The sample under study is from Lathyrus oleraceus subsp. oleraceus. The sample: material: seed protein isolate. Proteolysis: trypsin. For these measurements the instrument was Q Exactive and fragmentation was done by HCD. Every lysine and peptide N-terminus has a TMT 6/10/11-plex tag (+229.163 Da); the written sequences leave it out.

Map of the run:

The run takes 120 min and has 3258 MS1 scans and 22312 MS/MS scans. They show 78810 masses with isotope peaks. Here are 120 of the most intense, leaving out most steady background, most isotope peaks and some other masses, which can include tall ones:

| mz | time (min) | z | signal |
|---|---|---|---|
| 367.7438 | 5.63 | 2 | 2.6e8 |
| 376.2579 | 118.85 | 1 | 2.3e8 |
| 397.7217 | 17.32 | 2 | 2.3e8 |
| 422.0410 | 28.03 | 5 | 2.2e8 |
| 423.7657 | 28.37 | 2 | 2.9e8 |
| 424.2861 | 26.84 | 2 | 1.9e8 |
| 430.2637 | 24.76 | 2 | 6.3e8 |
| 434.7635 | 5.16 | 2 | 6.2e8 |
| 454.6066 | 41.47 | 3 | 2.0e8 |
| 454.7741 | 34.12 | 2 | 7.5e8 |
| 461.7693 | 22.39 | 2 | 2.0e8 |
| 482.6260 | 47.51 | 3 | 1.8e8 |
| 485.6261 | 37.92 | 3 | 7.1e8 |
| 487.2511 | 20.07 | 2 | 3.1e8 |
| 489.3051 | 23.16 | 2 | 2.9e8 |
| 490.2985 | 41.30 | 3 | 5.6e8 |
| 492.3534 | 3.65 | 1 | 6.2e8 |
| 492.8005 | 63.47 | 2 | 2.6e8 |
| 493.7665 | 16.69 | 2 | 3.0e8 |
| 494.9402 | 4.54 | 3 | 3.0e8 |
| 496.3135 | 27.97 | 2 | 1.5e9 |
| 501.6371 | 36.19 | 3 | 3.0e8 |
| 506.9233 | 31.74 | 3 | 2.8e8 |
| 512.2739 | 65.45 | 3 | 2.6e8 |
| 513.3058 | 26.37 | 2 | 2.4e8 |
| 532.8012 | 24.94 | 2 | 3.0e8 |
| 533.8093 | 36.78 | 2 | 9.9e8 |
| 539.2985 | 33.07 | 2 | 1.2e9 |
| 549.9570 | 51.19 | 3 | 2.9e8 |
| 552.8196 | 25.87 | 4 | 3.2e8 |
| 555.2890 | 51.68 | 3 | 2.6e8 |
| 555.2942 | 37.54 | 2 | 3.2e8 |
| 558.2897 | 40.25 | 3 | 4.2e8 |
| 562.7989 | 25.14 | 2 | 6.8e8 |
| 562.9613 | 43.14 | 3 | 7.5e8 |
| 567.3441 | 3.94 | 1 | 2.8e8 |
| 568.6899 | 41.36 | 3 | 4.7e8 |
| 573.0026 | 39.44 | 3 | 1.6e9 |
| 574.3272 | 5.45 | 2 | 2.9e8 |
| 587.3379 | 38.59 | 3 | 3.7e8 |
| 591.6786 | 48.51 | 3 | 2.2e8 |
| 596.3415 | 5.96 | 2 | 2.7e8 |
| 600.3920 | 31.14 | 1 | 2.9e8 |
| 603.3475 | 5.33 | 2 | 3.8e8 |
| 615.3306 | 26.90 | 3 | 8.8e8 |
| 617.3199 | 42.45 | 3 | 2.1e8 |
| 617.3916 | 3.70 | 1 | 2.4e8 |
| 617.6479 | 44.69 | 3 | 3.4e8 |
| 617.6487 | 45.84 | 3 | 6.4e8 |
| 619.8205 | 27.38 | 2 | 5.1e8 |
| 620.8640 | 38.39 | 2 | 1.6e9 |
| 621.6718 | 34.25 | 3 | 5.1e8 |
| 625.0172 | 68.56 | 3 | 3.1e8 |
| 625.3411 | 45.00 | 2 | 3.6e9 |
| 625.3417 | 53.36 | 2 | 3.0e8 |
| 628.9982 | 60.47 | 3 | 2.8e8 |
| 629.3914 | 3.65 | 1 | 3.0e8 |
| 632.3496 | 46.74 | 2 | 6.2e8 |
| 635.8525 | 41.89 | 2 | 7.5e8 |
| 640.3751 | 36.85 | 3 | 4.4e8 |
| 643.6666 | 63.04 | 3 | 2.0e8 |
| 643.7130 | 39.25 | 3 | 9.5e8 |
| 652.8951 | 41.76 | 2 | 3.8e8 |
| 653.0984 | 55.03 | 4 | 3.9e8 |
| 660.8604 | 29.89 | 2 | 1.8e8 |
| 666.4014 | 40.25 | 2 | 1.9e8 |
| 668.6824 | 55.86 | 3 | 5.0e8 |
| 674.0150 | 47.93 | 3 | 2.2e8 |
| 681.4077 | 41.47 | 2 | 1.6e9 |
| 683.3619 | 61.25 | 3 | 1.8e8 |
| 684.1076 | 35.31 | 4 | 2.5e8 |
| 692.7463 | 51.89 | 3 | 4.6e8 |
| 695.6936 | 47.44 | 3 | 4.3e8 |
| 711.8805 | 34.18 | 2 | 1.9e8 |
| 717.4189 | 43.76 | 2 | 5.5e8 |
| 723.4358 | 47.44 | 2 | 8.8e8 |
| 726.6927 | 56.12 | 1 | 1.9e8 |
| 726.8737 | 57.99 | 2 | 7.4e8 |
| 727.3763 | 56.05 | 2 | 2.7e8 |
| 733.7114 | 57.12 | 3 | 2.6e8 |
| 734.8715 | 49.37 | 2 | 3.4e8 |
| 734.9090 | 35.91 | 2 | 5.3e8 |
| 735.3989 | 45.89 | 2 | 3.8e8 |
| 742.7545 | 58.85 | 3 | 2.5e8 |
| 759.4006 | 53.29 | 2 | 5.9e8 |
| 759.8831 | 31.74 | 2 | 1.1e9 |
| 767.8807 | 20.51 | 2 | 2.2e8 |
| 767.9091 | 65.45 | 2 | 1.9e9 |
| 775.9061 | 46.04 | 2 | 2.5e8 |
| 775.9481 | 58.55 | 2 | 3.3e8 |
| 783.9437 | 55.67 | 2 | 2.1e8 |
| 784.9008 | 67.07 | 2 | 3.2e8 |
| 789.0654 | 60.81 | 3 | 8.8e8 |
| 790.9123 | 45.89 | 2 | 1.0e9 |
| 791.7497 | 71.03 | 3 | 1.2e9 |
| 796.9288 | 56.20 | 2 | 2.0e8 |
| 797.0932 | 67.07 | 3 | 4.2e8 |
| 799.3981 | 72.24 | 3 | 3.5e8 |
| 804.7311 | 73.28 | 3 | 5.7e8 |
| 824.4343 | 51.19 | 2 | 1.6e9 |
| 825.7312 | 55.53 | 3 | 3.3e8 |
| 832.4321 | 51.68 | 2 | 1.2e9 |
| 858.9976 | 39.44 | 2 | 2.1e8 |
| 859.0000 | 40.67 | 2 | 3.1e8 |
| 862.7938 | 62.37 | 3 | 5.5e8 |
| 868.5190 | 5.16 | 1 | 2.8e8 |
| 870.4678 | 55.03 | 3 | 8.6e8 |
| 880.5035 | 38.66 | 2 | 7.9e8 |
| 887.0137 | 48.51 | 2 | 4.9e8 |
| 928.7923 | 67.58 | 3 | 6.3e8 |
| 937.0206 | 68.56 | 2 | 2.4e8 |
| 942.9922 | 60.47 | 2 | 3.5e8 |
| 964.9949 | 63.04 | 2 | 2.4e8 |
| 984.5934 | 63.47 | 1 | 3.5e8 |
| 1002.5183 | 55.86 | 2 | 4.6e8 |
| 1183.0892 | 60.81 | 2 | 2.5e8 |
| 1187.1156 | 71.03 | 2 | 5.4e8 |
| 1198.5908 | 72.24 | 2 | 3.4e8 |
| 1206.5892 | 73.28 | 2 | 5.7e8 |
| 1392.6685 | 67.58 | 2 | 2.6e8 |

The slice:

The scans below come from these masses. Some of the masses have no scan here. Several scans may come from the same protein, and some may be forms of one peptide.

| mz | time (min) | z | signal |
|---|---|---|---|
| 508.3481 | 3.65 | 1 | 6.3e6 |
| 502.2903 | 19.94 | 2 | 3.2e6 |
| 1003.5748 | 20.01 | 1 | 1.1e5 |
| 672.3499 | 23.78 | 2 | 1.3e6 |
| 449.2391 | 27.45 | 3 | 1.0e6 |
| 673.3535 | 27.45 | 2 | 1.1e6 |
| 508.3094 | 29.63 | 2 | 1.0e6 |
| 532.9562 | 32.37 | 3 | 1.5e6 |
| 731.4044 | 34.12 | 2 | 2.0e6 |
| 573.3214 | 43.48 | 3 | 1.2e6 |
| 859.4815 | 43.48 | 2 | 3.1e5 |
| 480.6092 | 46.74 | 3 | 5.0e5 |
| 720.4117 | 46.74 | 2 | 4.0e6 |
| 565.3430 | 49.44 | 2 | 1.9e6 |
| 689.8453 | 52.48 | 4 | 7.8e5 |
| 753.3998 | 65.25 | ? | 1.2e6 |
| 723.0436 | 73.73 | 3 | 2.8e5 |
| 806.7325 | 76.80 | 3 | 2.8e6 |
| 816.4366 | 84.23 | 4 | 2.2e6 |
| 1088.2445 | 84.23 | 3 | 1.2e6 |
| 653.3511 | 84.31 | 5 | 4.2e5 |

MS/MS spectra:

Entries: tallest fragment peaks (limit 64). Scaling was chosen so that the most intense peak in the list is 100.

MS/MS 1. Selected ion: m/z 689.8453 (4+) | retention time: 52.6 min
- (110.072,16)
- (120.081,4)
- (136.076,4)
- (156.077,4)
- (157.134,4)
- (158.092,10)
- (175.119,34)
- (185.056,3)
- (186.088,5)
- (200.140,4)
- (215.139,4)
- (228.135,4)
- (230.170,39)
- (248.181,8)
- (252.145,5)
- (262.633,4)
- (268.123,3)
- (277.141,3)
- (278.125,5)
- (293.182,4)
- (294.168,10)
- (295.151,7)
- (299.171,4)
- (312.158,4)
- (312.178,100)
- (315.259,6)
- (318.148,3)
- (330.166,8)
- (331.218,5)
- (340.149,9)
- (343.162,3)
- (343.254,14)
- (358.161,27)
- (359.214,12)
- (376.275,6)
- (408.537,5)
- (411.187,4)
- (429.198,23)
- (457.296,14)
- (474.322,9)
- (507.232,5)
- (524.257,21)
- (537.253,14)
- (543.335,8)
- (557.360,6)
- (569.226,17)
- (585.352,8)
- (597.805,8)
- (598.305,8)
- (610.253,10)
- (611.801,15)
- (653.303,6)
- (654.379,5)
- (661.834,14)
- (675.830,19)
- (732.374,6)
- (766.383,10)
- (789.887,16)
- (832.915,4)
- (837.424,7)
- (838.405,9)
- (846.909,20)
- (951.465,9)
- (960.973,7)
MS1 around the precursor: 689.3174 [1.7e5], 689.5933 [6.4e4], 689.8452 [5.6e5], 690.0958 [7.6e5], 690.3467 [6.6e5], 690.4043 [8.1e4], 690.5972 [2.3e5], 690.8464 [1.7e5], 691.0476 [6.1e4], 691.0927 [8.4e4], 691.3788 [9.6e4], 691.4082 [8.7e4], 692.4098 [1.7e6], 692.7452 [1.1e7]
Fragment assignments: nothing assigned
First choice: unassigned

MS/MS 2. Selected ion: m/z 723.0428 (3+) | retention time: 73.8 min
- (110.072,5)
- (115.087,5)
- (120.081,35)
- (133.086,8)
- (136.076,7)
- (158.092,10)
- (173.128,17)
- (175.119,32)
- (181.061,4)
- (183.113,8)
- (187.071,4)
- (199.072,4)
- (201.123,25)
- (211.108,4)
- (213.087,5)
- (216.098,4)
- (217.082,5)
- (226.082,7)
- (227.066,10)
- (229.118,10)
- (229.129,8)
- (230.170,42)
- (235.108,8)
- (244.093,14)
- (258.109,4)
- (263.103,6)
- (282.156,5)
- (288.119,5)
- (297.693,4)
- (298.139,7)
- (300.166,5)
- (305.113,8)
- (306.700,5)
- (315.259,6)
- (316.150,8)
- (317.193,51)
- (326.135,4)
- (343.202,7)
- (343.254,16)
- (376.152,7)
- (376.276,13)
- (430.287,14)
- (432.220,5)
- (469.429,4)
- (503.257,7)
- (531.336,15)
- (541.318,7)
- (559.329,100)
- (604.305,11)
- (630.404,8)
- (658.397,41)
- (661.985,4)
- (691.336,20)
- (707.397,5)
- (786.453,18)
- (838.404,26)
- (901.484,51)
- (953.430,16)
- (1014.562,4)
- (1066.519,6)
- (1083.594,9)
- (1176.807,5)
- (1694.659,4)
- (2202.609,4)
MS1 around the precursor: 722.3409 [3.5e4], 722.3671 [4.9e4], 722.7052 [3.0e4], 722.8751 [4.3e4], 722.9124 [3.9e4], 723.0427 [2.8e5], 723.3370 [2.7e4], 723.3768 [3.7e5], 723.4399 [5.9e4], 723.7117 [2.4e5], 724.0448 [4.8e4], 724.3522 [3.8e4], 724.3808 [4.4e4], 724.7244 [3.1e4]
Fragment assignments: 175.119 y1, 317.193 y3, 432.220 y4, 503.257 y5, 604.305 y6, 691.336 y7, 838.404 y8, 953.430 y9, 1066.519 y10, 343.254 b1, 430.287 b2, 559.329 b3, 658.397 b4, 786.453 b5, 901.484 b6, 1014.562 b7, 158.092 y1-NH3, 229.129 y2-NH3, 300.166 y3-NH3, 541.318 b3-H2O, 1083.594 b8-H2O, 315.259 a1, 531.336 a3, 630.404 a4, 173.128 internal-LS-CO, 183.113 internal-LS-H2O, 187.071 internal-AD, 199.072 internal-SE-H2O, 201.123 internal-LS, 211.108 internal-EV-H2O, 216.098 internal-QD-CO, 217.082 internal-SE, 229.118 internal-EV, 235.108 internal-FS, 244.093 internal-QD, 258.109 internal-ADA, 263.103 internal-DF, 288.119 internal-TAD, 298.139 internal-SEV-H2O, 316.150 internal-SEV, 120.081 immonium F, 230.170 tag ion
First choice: LSEVQDLSLDFSTADAAR (prob. 99%)
From: Nucleolar protein 5-1 (KIW84_025342, A0A9D5B8V1)

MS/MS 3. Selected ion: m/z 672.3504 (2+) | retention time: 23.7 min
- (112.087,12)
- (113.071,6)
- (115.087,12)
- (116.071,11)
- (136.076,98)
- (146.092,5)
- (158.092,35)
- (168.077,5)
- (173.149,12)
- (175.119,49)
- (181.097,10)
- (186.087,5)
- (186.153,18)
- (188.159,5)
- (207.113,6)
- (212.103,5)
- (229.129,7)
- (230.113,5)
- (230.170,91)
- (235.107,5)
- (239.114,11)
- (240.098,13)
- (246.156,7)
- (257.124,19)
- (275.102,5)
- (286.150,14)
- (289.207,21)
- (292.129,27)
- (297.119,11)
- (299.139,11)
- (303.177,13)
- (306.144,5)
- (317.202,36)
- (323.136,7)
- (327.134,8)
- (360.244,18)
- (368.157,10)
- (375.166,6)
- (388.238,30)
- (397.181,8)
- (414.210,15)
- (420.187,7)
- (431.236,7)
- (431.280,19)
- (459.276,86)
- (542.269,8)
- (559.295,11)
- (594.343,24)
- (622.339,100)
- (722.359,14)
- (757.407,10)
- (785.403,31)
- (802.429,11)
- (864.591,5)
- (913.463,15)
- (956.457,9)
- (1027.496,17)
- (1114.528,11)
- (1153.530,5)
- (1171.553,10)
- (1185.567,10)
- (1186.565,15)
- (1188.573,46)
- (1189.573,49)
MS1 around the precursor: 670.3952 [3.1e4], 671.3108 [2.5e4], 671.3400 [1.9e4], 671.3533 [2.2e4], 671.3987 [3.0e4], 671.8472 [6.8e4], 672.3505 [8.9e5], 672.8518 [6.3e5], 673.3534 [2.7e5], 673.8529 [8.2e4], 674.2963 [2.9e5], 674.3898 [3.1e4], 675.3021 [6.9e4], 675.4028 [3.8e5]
Fragment assignments: 175.119 y1, 246.156 y2, 303.177 y3, 431.236 y4, 559.295 y5, 722.359 y6, 956.457 y8, 1027.496 y9, 317.202 b1, 388.238 b2, 459.276 b3, 622.339 b4, 785.403 b5, 913.463 b6, 158.092 y1-NH3, 229.129 y2-NH3, 286.150 y3-NH3, 414.210 y4-NH3, 542.269 y5-NH3, 289.207 a1, 360.244 a2, 431.280 a3, 594.343 a4, 757.407 a5, 186.087 internal-QG, 207.113 internal-AY-CO, 235.107 internal-AY, 257.124 internal-QQ, 292.129 internal-YQ, 299.139 internal-YY-CO, 306.144 internal-AAY, 327.134 internal-YY, 420.187 internal-YQQ, 112.087 immonium R-NH3, 136.076 immonium Y, 230.170 tag ion
First choice: SAAYYQQGAR (prob. 99%)
From: Fructose-bisphosphate aldolase 1, chloroplastic (Q01516)

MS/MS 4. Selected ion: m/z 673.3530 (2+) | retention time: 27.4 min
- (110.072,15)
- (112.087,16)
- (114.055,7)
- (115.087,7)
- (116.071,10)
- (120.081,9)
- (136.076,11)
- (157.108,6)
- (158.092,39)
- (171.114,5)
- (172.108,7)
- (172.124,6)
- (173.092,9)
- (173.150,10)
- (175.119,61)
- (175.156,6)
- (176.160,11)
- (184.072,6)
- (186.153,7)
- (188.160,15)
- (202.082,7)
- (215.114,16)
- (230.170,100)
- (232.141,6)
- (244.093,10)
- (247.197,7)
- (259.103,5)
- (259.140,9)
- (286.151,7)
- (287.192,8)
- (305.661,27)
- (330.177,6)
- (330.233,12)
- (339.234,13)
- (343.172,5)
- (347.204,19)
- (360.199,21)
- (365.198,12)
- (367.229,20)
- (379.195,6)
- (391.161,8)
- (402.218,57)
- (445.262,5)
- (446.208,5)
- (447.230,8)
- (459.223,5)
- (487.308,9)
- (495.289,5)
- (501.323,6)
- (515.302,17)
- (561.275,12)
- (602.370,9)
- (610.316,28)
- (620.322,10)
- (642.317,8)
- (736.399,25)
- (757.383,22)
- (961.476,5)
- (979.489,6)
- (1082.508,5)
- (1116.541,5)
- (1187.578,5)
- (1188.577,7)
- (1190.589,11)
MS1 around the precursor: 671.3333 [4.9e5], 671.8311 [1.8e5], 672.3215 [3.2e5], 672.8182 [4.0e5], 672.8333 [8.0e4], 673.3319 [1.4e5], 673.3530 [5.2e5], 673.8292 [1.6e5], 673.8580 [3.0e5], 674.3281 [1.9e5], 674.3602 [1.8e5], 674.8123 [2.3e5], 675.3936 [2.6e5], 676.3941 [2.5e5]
Fragment assignments: 175.119 y1, 347.204 y3, 736.399 y6, 979.489 y8, 367.229 b1, 495.289 b2, 610.316 b3, 757.383 b4, 379.195 b4^2, 157.108 y1-H2O, 158.092 y1-NH3, 259.140 y2-NH3, 330.177 y3-NH3, 459.223 y4-NH3, 961.476 y8-H2O, 339.234 a1, 391.161 internal-QDF, 110.072 immonium H, 112.087 immonium R-NH3, 120.081 immonium F, 230.170 tag ion
First choice: HQDFIEATR (prob. 90%)
From: Aspartic proteinase (KIW84_030721, A0A9D4XQI1)

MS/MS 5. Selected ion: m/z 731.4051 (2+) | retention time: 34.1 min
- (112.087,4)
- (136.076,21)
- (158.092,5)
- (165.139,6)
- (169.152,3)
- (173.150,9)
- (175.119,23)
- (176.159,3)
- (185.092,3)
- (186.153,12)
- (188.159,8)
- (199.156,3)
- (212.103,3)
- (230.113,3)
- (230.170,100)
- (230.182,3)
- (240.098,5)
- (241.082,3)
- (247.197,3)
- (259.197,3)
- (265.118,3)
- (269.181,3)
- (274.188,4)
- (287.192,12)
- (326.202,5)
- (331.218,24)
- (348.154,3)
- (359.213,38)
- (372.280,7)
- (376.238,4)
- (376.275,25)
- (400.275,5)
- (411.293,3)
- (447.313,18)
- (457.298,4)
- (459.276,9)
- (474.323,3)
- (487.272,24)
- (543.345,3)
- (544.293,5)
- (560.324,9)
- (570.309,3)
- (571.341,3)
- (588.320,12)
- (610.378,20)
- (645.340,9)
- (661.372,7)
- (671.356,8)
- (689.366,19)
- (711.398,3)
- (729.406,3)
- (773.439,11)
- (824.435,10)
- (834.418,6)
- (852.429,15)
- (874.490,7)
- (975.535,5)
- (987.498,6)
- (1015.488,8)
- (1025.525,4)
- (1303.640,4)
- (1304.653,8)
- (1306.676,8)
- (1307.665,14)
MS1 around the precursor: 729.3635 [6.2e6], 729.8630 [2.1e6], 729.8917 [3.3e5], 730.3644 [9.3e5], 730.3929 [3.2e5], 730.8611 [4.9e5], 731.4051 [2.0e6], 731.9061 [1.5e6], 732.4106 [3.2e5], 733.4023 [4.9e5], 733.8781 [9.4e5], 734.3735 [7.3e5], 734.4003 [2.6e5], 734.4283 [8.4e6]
Fragment assignments: 376.275 y1, 447.313 y2, 610.378 y3, 773.439 y4, 874.490 y5, 975.535 y6, 359.213 b1, 487.272 b2, 588.320 b3, 689.366 b4, 852.429 b5, 1015.488 b6, 570.309 b3-H2O, 671.356 b4-H2O, 834.418 b5-H2O, 331.218 a1, 459.276 a2, 560.324 a3, 661.372 a4, 824.435 a5, 987.498 a6, 212.103 internal-QT-H2O, 230.113 internal-QT, 265.118 internal-TY, 136.076 immonium Y, 230.170 tag ion
First choice: EQTTYYAK (prob. 99%)
From: mitochondrial processing peptidase (KIW84_034697, A0A9D4Y4M4)

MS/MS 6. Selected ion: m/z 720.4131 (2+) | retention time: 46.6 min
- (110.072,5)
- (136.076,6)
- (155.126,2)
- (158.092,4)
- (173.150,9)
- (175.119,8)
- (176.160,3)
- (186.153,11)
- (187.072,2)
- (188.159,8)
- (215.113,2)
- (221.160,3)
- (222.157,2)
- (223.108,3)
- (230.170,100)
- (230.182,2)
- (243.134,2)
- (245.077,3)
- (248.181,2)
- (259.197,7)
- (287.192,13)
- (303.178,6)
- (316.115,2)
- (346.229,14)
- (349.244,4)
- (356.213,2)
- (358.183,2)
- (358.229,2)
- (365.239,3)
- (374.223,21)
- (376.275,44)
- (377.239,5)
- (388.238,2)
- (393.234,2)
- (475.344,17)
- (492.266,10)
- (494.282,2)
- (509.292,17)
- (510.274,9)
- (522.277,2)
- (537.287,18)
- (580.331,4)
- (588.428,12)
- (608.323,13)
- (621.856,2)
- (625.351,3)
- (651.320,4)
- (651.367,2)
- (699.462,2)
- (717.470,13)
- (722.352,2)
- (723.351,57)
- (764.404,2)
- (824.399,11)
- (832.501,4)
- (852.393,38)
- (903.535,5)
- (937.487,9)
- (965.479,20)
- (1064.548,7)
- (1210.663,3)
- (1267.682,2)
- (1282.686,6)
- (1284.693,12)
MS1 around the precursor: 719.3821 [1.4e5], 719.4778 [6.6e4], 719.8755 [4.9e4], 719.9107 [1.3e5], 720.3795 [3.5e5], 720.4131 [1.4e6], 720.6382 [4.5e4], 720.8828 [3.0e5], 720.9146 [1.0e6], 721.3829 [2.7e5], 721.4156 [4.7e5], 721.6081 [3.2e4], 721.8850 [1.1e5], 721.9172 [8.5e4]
Fragment assignments: 376.275 y1, 475.344 y2, 588.428 y3, 717.470 y4, 832.501 y5, 903.535 y6, 287.192 b1, 374.223 b2, 537.287 b3, 608.323 b4, 723.351 b5, 852.393 b6, 965.479 b7, 1064.548 b8, 699.462 y4-H2O, 356.213 b2-H2O, 259.197 a1, 346.229 a2, 509.292 a3, 580.331 a4, 824.399 a6, 937.487 a7, 187.072 internal-AD, 243.134 internal-EL, 245.077 internal-DE, 316.115 internal-ADE, 136.076 immonium Y, 230.170 tag ion
First choice: GSYADELVK (prob. 99%)
From: Fructose-bisphosphate aldolase 1, chloroplastic (Q01516)

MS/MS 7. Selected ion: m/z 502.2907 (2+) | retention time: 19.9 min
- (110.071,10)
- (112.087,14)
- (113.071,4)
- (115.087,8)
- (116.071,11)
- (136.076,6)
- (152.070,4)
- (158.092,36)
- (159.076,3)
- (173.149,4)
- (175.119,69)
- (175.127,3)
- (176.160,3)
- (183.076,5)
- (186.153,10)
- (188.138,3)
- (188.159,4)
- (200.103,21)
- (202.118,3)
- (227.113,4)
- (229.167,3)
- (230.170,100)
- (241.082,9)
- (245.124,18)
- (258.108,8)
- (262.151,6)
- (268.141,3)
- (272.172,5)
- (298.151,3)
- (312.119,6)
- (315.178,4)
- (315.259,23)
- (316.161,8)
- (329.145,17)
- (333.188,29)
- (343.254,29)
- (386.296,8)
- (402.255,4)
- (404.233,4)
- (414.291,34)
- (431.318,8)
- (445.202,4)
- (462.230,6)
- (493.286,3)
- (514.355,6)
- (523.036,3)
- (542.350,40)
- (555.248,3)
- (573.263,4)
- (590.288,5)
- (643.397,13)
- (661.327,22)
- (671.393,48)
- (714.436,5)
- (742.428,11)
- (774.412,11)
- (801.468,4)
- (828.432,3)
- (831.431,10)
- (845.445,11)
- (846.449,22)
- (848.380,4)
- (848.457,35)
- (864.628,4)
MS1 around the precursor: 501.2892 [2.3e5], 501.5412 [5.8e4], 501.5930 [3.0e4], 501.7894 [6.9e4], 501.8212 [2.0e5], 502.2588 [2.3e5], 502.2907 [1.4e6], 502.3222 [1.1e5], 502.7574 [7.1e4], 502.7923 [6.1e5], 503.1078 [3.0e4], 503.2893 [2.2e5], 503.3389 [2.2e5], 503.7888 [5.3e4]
Fragment assignments: 175.119 y1, 262.151 y2, 333.188 y3, 462.230 y4, 590.288 y5, 661.327 y6, 343.254 b1, 414.291 b2, 542.350 b3, 671.393 b4, 742.428 b5, 158.092 y1-NH3, 245.124 y2-NH3, 315.178 y3-H2O, 316.161 y3-NH3, 445.202 y4-NH3, 573.263 y5-NH3, 315.259 a1, 386.296 a2, 514.355 a3, 643.397 a4, 714.436 a5, 493.286 precursor-H2O^2, 159.076 internal-AS, 200.103 internal-AQ, 258.108 internal-QE, 329.145 internal-AQE, 112.087 immonium R-NH3, 230.170 tag ion
First choice: LAQEASR (prob. 99%)
From: a variant or close relative of Histone H2B (KIW84_052169, A0A9D4WP72)

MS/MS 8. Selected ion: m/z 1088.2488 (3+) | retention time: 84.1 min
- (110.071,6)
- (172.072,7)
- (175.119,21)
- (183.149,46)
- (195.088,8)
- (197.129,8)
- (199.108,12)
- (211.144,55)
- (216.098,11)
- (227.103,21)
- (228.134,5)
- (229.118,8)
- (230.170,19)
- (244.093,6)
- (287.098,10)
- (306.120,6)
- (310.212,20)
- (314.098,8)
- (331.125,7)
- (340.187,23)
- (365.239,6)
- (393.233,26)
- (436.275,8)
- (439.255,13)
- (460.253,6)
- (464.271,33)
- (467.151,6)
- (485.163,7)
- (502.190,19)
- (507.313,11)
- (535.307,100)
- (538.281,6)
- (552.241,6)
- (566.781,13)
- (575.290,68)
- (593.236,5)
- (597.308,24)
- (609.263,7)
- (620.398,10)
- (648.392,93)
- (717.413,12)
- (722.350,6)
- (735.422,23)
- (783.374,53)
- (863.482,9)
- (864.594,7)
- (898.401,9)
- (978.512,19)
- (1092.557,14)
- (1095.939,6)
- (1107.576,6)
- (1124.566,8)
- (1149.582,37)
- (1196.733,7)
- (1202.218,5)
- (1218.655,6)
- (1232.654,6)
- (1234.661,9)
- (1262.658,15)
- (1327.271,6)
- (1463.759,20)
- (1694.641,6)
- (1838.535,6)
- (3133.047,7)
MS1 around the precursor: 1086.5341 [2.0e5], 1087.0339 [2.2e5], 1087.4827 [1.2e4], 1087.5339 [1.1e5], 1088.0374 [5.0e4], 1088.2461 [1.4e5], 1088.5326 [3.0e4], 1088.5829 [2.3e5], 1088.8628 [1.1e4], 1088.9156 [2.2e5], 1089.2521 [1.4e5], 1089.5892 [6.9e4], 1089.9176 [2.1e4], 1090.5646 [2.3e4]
Fragment assignments: 175.119 y1, 460.253 y4, 597.308 y5, 783.374 y7, 898.401 y8, 1124.566 y10, 1463.759 y13, 393.233 b1, 464.271 b2, 535.307 b3, 648.392 b4, 735.422 b5, 863.482 b6, 978.512 b7, 1092.557 b8, 1149.582 b9, 1262.658 b10, 717.413 b5-H2O, 365.239 a1, 436.275 a2, 507.313 a3, 620.398 a4, 1234.661 a10, 172.072 internal-NG, 183.149 internal-PI-CO, 195.088 internal-HG, 197.129 internal-VP, 199.108 internal-EP-CO, 211.144 internal-PI, 216.098 internal-SQ, 227.103 internal-EP, 229.118 internal-VE, 244.093 internal-QD, 287.098 internal-DNG, 310.212 internal-LVP, 331.125 internal-SQD, 340.187 internal-PEI, 439.255 internal-PIVE, 110.071 immonium H, 230.170 tag ion
First choice: YAAISQDNGLVPIVEPEILLDGEHGIDR (prob. 99%)
From: Fructose-bisphosphate aldolase 1, chloroplastic (Q01516)

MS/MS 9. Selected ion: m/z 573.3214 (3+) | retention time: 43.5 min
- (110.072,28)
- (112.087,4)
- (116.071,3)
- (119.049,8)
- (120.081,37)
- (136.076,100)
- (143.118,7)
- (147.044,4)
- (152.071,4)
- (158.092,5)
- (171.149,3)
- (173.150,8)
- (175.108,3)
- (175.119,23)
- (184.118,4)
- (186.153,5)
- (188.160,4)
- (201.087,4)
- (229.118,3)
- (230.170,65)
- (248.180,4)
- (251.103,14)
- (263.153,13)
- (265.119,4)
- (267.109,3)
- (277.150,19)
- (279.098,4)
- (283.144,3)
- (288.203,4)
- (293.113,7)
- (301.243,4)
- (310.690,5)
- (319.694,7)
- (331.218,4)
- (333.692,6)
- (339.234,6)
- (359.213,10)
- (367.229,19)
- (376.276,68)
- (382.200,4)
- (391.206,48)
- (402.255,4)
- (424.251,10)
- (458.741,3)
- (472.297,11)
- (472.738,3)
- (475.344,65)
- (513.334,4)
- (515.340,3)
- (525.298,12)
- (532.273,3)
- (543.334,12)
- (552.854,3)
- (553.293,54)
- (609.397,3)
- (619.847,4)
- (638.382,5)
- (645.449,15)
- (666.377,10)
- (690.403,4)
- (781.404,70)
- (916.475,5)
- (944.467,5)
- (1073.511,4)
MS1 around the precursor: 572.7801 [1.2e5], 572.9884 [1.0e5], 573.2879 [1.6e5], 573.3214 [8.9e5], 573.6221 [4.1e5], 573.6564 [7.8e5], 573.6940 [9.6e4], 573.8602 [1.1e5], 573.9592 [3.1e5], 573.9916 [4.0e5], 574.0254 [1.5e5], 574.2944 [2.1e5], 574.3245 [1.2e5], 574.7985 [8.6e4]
Fragment assignments: 376.276 y1, 475.344 y2, 645.449 y4, 367.229 b1, 184.118 b1^2, 424.251 b2, 553.293 b3, 277.150 b3^2, 666.377 b4, 333.692 b4^2, 781.404 b5, 391.206 b5^2, 944.467 b6, 472.738 b6^2, 1073.511 b7, 382.200 b5-H2O^2, 339.234 a1, 525.298 a3, 638.382 a4, 916.475 a6, 201.087 internal-EA, 229.118 internal-ID, 251.103 internal-DY-CO, 265.119 internal-YE-CO, 279.098 internal-DY, 293.113 internal-YE, 110.072 immonium H, 136.076 immonium Y, 230.170 tag ion
First choice: HGEIDYEAVVK (prob. 99%)
From: 26S proteasome regulatory subunit S10B B (KIW84_050505, A0A9D4WJW7)

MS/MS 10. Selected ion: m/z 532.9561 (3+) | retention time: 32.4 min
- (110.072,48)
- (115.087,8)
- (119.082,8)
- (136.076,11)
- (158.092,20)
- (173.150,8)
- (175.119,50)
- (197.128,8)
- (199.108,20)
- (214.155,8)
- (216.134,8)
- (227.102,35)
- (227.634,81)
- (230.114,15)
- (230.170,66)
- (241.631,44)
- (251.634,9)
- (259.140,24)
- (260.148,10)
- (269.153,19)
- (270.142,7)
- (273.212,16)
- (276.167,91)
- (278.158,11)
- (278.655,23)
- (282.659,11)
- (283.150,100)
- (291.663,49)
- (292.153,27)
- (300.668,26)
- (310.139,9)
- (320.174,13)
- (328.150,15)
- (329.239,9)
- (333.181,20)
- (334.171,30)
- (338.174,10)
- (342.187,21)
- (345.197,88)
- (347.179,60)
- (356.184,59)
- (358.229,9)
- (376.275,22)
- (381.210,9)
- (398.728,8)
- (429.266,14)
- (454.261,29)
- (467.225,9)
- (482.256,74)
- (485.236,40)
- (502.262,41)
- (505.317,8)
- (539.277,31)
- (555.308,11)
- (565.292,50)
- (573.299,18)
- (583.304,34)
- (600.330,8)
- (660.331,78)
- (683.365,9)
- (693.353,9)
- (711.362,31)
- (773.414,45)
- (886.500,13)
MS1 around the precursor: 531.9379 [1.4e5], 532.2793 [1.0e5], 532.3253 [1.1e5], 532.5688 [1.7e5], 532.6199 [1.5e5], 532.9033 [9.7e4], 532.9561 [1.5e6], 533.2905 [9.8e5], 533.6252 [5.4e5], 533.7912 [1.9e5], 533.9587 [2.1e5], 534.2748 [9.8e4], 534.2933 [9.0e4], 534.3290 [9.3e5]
Fragment assignments: 175.119 y1, 276.167 y2, 502.262 y4, 251.634 y4^2, 573.299 y5, 660.331 y6, 773.414 y7, 886.500 y8, 345.197 b1, 482.256 b2, 241.631 b2^2, 583.304 b3, 292.153 b3^2, 711.362 b4, 356.184 b4^2, 158.092 y1-NH3, 259.140 y2-NH3, 485.236 y4-NH3, 565.292 b3-H2O, 283.150 b3-H2O^2, 693.353 b4-H2O, 347.179 b4-H2O^2, 454.261 a2, 555.308 a3, 683.365 a4, 199.108 internal-PE-CO, 227.102 internal-PE, 230.114 internal-TQ, 310.139 internal-PET-H2O, 328.150 internal-PET, 110.072 immonium H, 230.170 tag ion
First choice: DHTQILSAPETR (prob. 99%)
From: mitochondrial processing peptidase (KIW84_034697, A0A9D4Y4M4)

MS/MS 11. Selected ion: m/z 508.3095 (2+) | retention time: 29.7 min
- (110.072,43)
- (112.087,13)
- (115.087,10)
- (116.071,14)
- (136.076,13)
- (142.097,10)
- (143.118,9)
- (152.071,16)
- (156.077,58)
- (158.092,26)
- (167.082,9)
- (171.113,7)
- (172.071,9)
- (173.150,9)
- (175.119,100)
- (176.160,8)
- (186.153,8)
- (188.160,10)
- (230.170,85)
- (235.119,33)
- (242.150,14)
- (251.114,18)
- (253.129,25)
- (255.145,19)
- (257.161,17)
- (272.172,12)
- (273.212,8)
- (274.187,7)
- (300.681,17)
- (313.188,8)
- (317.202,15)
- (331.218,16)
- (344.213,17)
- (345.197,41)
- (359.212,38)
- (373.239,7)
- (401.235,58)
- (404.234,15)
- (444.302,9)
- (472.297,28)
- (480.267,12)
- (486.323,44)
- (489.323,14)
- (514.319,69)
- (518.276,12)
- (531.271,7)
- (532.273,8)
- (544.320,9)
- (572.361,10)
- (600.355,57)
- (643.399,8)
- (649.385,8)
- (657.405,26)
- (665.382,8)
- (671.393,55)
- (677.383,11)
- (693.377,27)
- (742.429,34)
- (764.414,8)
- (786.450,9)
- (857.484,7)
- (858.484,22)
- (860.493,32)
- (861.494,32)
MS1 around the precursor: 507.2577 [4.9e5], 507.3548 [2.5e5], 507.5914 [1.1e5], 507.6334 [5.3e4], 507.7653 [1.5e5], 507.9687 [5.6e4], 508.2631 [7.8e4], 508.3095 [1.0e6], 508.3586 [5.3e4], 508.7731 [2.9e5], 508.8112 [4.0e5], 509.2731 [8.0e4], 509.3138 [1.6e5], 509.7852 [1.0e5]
Fragment assignments: 175.119 y1, 274.187 y2, 544.320 y5, 657.405 y6, 359.212 b1, 472.297 b2, 600.355 b3, 671.393 b4, 742.429 b5, 158.092 y1-NH3, 257.161 y2-NH3, 331.218 a1, 444.302 a2, 572.361 a3, 643.399 a4, 242.150 internal-AAV, 313.188 internal-IQA, 112.087 immonium R-NH3, 230.170 tag ion
First choice: EIQAAVR (prob. 99%)
From: a variant or close relative of Histone H2B (KIW84_052169, A0A9D4WP72)

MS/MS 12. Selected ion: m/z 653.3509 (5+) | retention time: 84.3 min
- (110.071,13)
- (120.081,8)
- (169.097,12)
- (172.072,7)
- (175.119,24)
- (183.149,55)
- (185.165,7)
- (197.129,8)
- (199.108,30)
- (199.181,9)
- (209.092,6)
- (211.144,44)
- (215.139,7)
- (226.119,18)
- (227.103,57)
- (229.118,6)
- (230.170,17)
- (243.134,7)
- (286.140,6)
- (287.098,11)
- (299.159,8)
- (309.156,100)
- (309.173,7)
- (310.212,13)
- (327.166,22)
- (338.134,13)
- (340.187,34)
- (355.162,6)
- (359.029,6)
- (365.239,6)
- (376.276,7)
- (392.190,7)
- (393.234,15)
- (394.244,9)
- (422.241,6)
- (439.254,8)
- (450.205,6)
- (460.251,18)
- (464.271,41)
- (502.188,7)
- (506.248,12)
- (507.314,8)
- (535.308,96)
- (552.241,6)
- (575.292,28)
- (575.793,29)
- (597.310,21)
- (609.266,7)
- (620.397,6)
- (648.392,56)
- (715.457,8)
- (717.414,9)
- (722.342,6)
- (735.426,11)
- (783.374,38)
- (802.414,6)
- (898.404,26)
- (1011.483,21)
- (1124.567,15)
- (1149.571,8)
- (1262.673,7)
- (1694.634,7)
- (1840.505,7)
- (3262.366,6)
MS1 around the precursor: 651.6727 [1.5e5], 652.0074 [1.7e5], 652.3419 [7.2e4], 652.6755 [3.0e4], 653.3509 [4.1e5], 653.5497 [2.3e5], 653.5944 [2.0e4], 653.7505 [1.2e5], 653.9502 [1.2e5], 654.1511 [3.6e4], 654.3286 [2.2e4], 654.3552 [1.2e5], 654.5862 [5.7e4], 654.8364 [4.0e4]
The same neutral mass as scan 8, in a different charge state and at about the same time. The peaks in common include that scan's b5, b9, y1, y4, y5, y7, y8 and y10.
Fragment assignments: 175.119 y1, 460.251 y4, 597.310 y5, 299.159 y5^2, 783.374 y7, 392.190 y7^2, 898.404 y8, 1011.483 y9, 506.248 y9^2, 1124.567 y10, 393.234 b1, 464.271 b2, 535.308 b3, 648.392 b4, 735.426 b5, 1149.571 b9, 717.414 b5-H2O, 365.239 a1, 507.314 a3, 620.397 a4, 172.072 internal-NG, 183.149 internal-PI-CO, 197.129 internal-VP, 199.108 internal-EP-CO, 209.092 internal-EP-H2O, 211.144 internal-PI, 215.139 internal-EI-CO, 227.103 internal-EP, 229.118 internal-VE, 243.134 internal-EI, 286.140 internal-LDG, 287.098 internal-DNG, 310.212 internal-LVP, 340.187 internal-PEI, 439.254 internal-PIVE, 110.071 immonium H, 230.170 tag ion
First choice: YAAISQDNGLVPIVEPEILLDGEHGIDR (prob. 99%)
From: Fructose-bisphosphate aldolase 1, chloroplastic (Q01516)

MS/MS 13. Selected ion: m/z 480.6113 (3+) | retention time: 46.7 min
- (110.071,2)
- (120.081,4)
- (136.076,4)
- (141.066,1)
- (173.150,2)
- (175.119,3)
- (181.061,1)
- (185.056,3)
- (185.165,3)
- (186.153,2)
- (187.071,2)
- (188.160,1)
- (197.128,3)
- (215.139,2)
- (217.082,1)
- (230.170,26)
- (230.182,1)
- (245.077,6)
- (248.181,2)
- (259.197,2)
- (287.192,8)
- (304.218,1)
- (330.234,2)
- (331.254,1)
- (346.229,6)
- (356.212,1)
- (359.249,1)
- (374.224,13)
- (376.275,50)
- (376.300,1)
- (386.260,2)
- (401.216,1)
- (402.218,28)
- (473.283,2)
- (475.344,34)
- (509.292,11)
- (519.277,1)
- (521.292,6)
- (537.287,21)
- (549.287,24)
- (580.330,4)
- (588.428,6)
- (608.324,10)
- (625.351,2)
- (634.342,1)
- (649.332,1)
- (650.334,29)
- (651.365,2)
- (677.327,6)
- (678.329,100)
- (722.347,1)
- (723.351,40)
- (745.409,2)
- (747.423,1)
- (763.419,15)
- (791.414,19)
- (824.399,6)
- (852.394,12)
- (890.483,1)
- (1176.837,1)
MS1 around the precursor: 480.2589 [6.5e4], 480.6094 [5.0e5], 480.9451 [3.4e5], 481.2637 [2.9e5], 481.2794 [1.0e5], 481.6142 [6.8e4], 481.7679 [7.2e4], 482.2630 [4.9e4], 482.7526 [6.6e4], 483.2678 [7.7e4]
Same neutral mass as scan 6, in a different charge state and at about the same time. Recurring here: scan 6's b2, b3, b4, b5, b6, y1, y2 and y3.
Fragment assignments: 376.275 y1, 475.344 y2, 588.428 y3, 287.192 b1, 374.224 b2, 537.287 b3, 608.324 b4, 723.351 b5, 852.394 b6, 359.249 y1-NH3, 356.212 b2-H2O, 519.277 b3-H2O, 259.197 a1, 346.229 a2, 509.292 a3, 580.330 a4, 824.399 a6, 187.071 internal-AD, 217.082 internal-DE-CO, 245.077 internal-DE, 136.076 immonium Y, 230.170 tag ion
First choice: GSYADELVK (prob. 99%)
From: Fructose-bisphosphate aldolase 1, chloroplastic (Q01516)

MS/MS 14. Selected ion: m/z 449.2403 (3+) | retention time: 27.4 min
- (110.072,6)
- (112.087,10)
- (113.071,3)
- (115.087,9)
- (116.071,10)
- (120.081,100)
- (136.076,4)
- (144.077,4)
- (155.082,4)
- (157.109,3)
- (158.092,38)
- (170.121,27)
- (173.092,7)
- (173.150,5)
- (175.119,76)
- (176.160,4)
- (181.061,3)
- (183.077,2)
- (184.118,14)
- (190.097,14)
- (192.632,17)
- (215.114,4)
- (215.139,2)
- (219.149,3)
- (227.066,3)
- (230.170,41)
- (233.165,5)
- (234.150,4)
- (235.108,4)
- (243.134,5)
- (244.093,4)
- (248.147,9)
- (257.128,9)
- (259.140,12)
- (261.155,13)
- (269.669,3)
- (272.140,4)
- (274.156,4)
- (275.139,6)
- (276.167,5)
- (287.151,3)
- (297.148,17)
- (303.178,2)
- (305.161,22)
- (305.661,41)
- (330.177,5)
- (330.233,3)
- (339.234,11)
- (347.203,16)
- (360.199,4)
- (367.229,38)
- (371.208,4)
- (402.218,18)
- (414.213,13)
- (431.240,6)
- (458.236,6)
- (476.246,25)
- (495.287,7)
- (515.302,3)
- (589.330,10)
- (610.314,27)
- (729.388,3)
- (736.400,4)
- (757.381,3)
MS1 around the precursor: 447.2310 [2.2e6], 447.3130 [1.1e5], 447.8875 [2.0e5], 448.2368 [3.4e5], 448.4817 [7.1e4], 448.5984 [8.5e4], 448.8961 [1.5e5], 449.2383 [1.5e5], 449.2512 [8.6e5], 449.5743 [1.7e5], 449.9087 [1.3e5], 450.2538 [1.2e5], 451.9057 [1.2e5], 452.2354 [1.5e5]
Same neutral mass as scan 4, at another charge and at about the same time. Recurring here: scan 4's b1, b2, b3, b4, y1, y3 and y6.
Fragment assignments: 175.119 y1, 276.167 y2, 347.203 y3, 476.246 y4, 589.330 y5, 736.400 y6, 367.229 b1, 184.118 b1^2, 495.287 b2, 248.147 b2^2, 610.314 b3, 305.661 b3^2, 757.381 b4, 157.109 y1-H2O, 158.092 y1-NH3, 259.140 y2-NH3, 330.177 y3-NH3, 458.236 y4-H2O, 297.148 b3-NH3^2, 339.234 a1, 729.388 a4, 155.082 internal-AT-H2O, 173.092 internal-AT, 215.139 internal-IE-CO, 243.134 internal-IE, 244.093 internal-QD, 110.072 immonium H, 112.087 immonium R-NH3, 120.081 immonium F, 230.170 tag ion
First choice: HQDFIEATR (prob. 99%)
From: Aspartic proteinase (KIW84_030721, A0A9D4XQI1)

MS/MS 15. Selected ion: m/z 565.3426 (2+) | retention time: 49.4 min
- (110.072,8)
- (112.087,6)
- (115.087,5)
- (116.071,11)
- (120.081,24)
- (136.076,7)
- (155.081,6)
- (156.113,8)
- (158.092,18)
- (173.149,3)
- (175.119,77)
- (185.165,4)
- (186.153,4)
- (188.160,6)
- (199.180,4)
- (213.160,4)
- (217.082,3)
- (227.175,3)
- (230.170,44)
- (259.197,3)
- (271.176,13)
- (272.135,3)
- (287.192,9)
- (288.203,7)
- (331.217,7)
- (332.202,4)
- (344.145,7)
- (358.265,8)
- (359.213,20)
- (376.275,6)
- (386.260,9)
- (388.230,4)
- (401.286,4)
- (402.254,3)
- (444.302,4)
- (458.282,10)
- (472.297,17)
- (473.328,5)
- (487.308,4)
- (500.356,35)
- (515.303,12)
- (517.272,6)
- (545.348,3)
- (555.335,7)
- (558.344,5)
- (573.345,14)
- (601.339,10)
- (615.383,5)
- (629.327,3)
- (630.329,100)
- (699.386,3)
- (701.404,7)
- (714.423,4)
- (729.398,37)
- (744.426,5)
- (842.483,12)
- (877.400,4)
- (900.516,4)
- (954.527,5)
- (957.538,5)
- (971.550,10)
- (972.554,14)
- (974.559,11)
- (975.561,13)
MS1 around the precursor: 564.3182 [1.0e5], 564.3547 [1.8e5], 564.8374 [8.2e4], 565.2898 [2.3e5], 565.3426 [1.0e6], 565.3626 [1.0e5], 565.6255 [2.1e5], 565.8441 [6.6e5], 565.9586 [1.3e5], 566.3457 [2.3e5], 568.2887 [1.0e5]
Fragment assignments: 175.119 y1, 288.203 y2, 401.286 y3, 500.356 y4, 615.383 y5, 744.426 y6, 287.192 b1, 386.260 b2, 515.303 b3, 630.329 b4, 729.398 b5, 842.483 b6, 158.092 y1-NH3, 271.176 y2-NH3, 259.197 a1, 358.265 a2, 487.308 a3, 701.404 a5, 185.165 internal-VI-CO, 199.180 internal-IL-CO, 213.160 internal-VI, 227.175 internal-IL, 344.145 internal-VED, 112.087 immonium R-NH3, 230.170 tag ion
First choice: GVEDVILR (prob. 99%)
From: Uncharacterized protein (KIW84_072357, A0A9D4ZU88)

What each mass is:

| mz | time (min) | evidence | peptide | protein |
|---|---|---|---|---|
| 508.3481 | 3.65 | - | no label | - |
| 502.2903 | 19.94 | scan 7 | LAQEASR | a variant or close relative of Histone H2B (A0A9D4WP72) |
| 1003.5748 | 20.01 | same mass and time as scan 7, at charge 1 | LAQEASR | a variant or close relative of Histone H2B (A0A9D4WP72) |
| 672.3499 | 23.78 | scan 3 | SAAYYQQGAR | Fructose-bisphosphate aldolase 1, chloroplastic (Q01516) |
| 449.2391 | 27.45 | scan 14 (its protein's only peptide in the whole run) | HQDFIEATR | Aspartic proteinase (A0A9D4XQI1) (rests on one peptide) |
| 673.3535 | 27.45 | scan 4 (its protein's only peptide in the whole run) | HQDFIEATR | Aspartic proteinase (A0A9D4XQI1) (rests on one peptide) |
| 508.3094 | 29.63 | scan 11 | EIQAAVR | a variant or close relative of Histone H2B (A0A9D4WP72) |
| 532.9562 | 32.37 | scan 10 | DHTQILSAPETR | mitochondrial processing peptidase (A0A9D4Y4M4) |
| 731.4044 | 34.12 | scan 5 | EQTTYYAK | mitochondrial processing peptidase (A0A9D4Y4M4) |
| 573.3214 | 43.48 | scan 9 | HGEIDYEAVVK | 26S proteasome regulatory subunit S10B B (A0A9D4WJW7) |
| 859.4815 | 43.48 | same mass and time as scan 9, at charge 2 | HGEIDYEAVVK | 26S proteasome regulatory subunit S10B B (A0A9D4WJW7) |
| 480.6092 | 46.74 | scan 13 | GSYADELVK | Fructose-bisphosphate aldolase 1, chloroplastic (Q01516) |
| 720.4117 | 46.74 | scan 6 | GSYADELVK | Fructose-bisphosphate aldolase 1, chloroplastic (Q01516) |
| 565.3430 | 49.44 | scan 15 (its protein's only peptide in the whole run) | GVEDVILR | Uncharacterized protein (A0A9D4ZU88) (rests on one peptide) |
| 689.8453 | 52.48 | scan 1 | no label | - |
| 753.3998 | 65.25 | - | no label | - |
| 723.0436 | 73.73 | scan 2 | LSEVQDLSLDFSTADAAR | Nucleolar protein 5-1 (A0A9D5B8V1) |
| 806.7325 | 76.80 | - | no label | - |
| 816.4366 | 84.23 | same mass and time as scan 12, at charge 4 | YAAISQDNGLVPIVEPEILLDGEHGIDR | Fructose-bisphosphate aldolase 1, chloroplastic (Q01516) |
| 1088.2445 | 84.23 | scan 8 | YAAISQDNGLVPIVEPEILLDGEHGIDR | Fructose-bisphosphate aldolase 1, chloroplastic (Q01516) |
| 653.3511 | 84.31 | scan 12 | YAAISQDNGLVPIVEPEILLDGEHGIDR | Fructose-bisphosphate aldolase 1, chloroplastic (Q01516) |

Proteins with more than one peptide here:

- Scans 3, 6, 8, 12 and 13: 3 peptides of Fructose-bisphosphate aldolase 1, chloroplastic (Q01516). These scans cover residues 7-15, 131-140 and 169-196 of its 356 residues.
- Scans 5 and 10: 2 peptides of mitochondrial processing peptidase (KIW84_034697, A0A9D4Y4M4). These scans cover residues 88-99 and 178-185 of its 532 residues.
- Scans 7 and 11: 2 peptides of Histone H2B (KIW84_052169, A0A9D4WP72) or of its close relatives.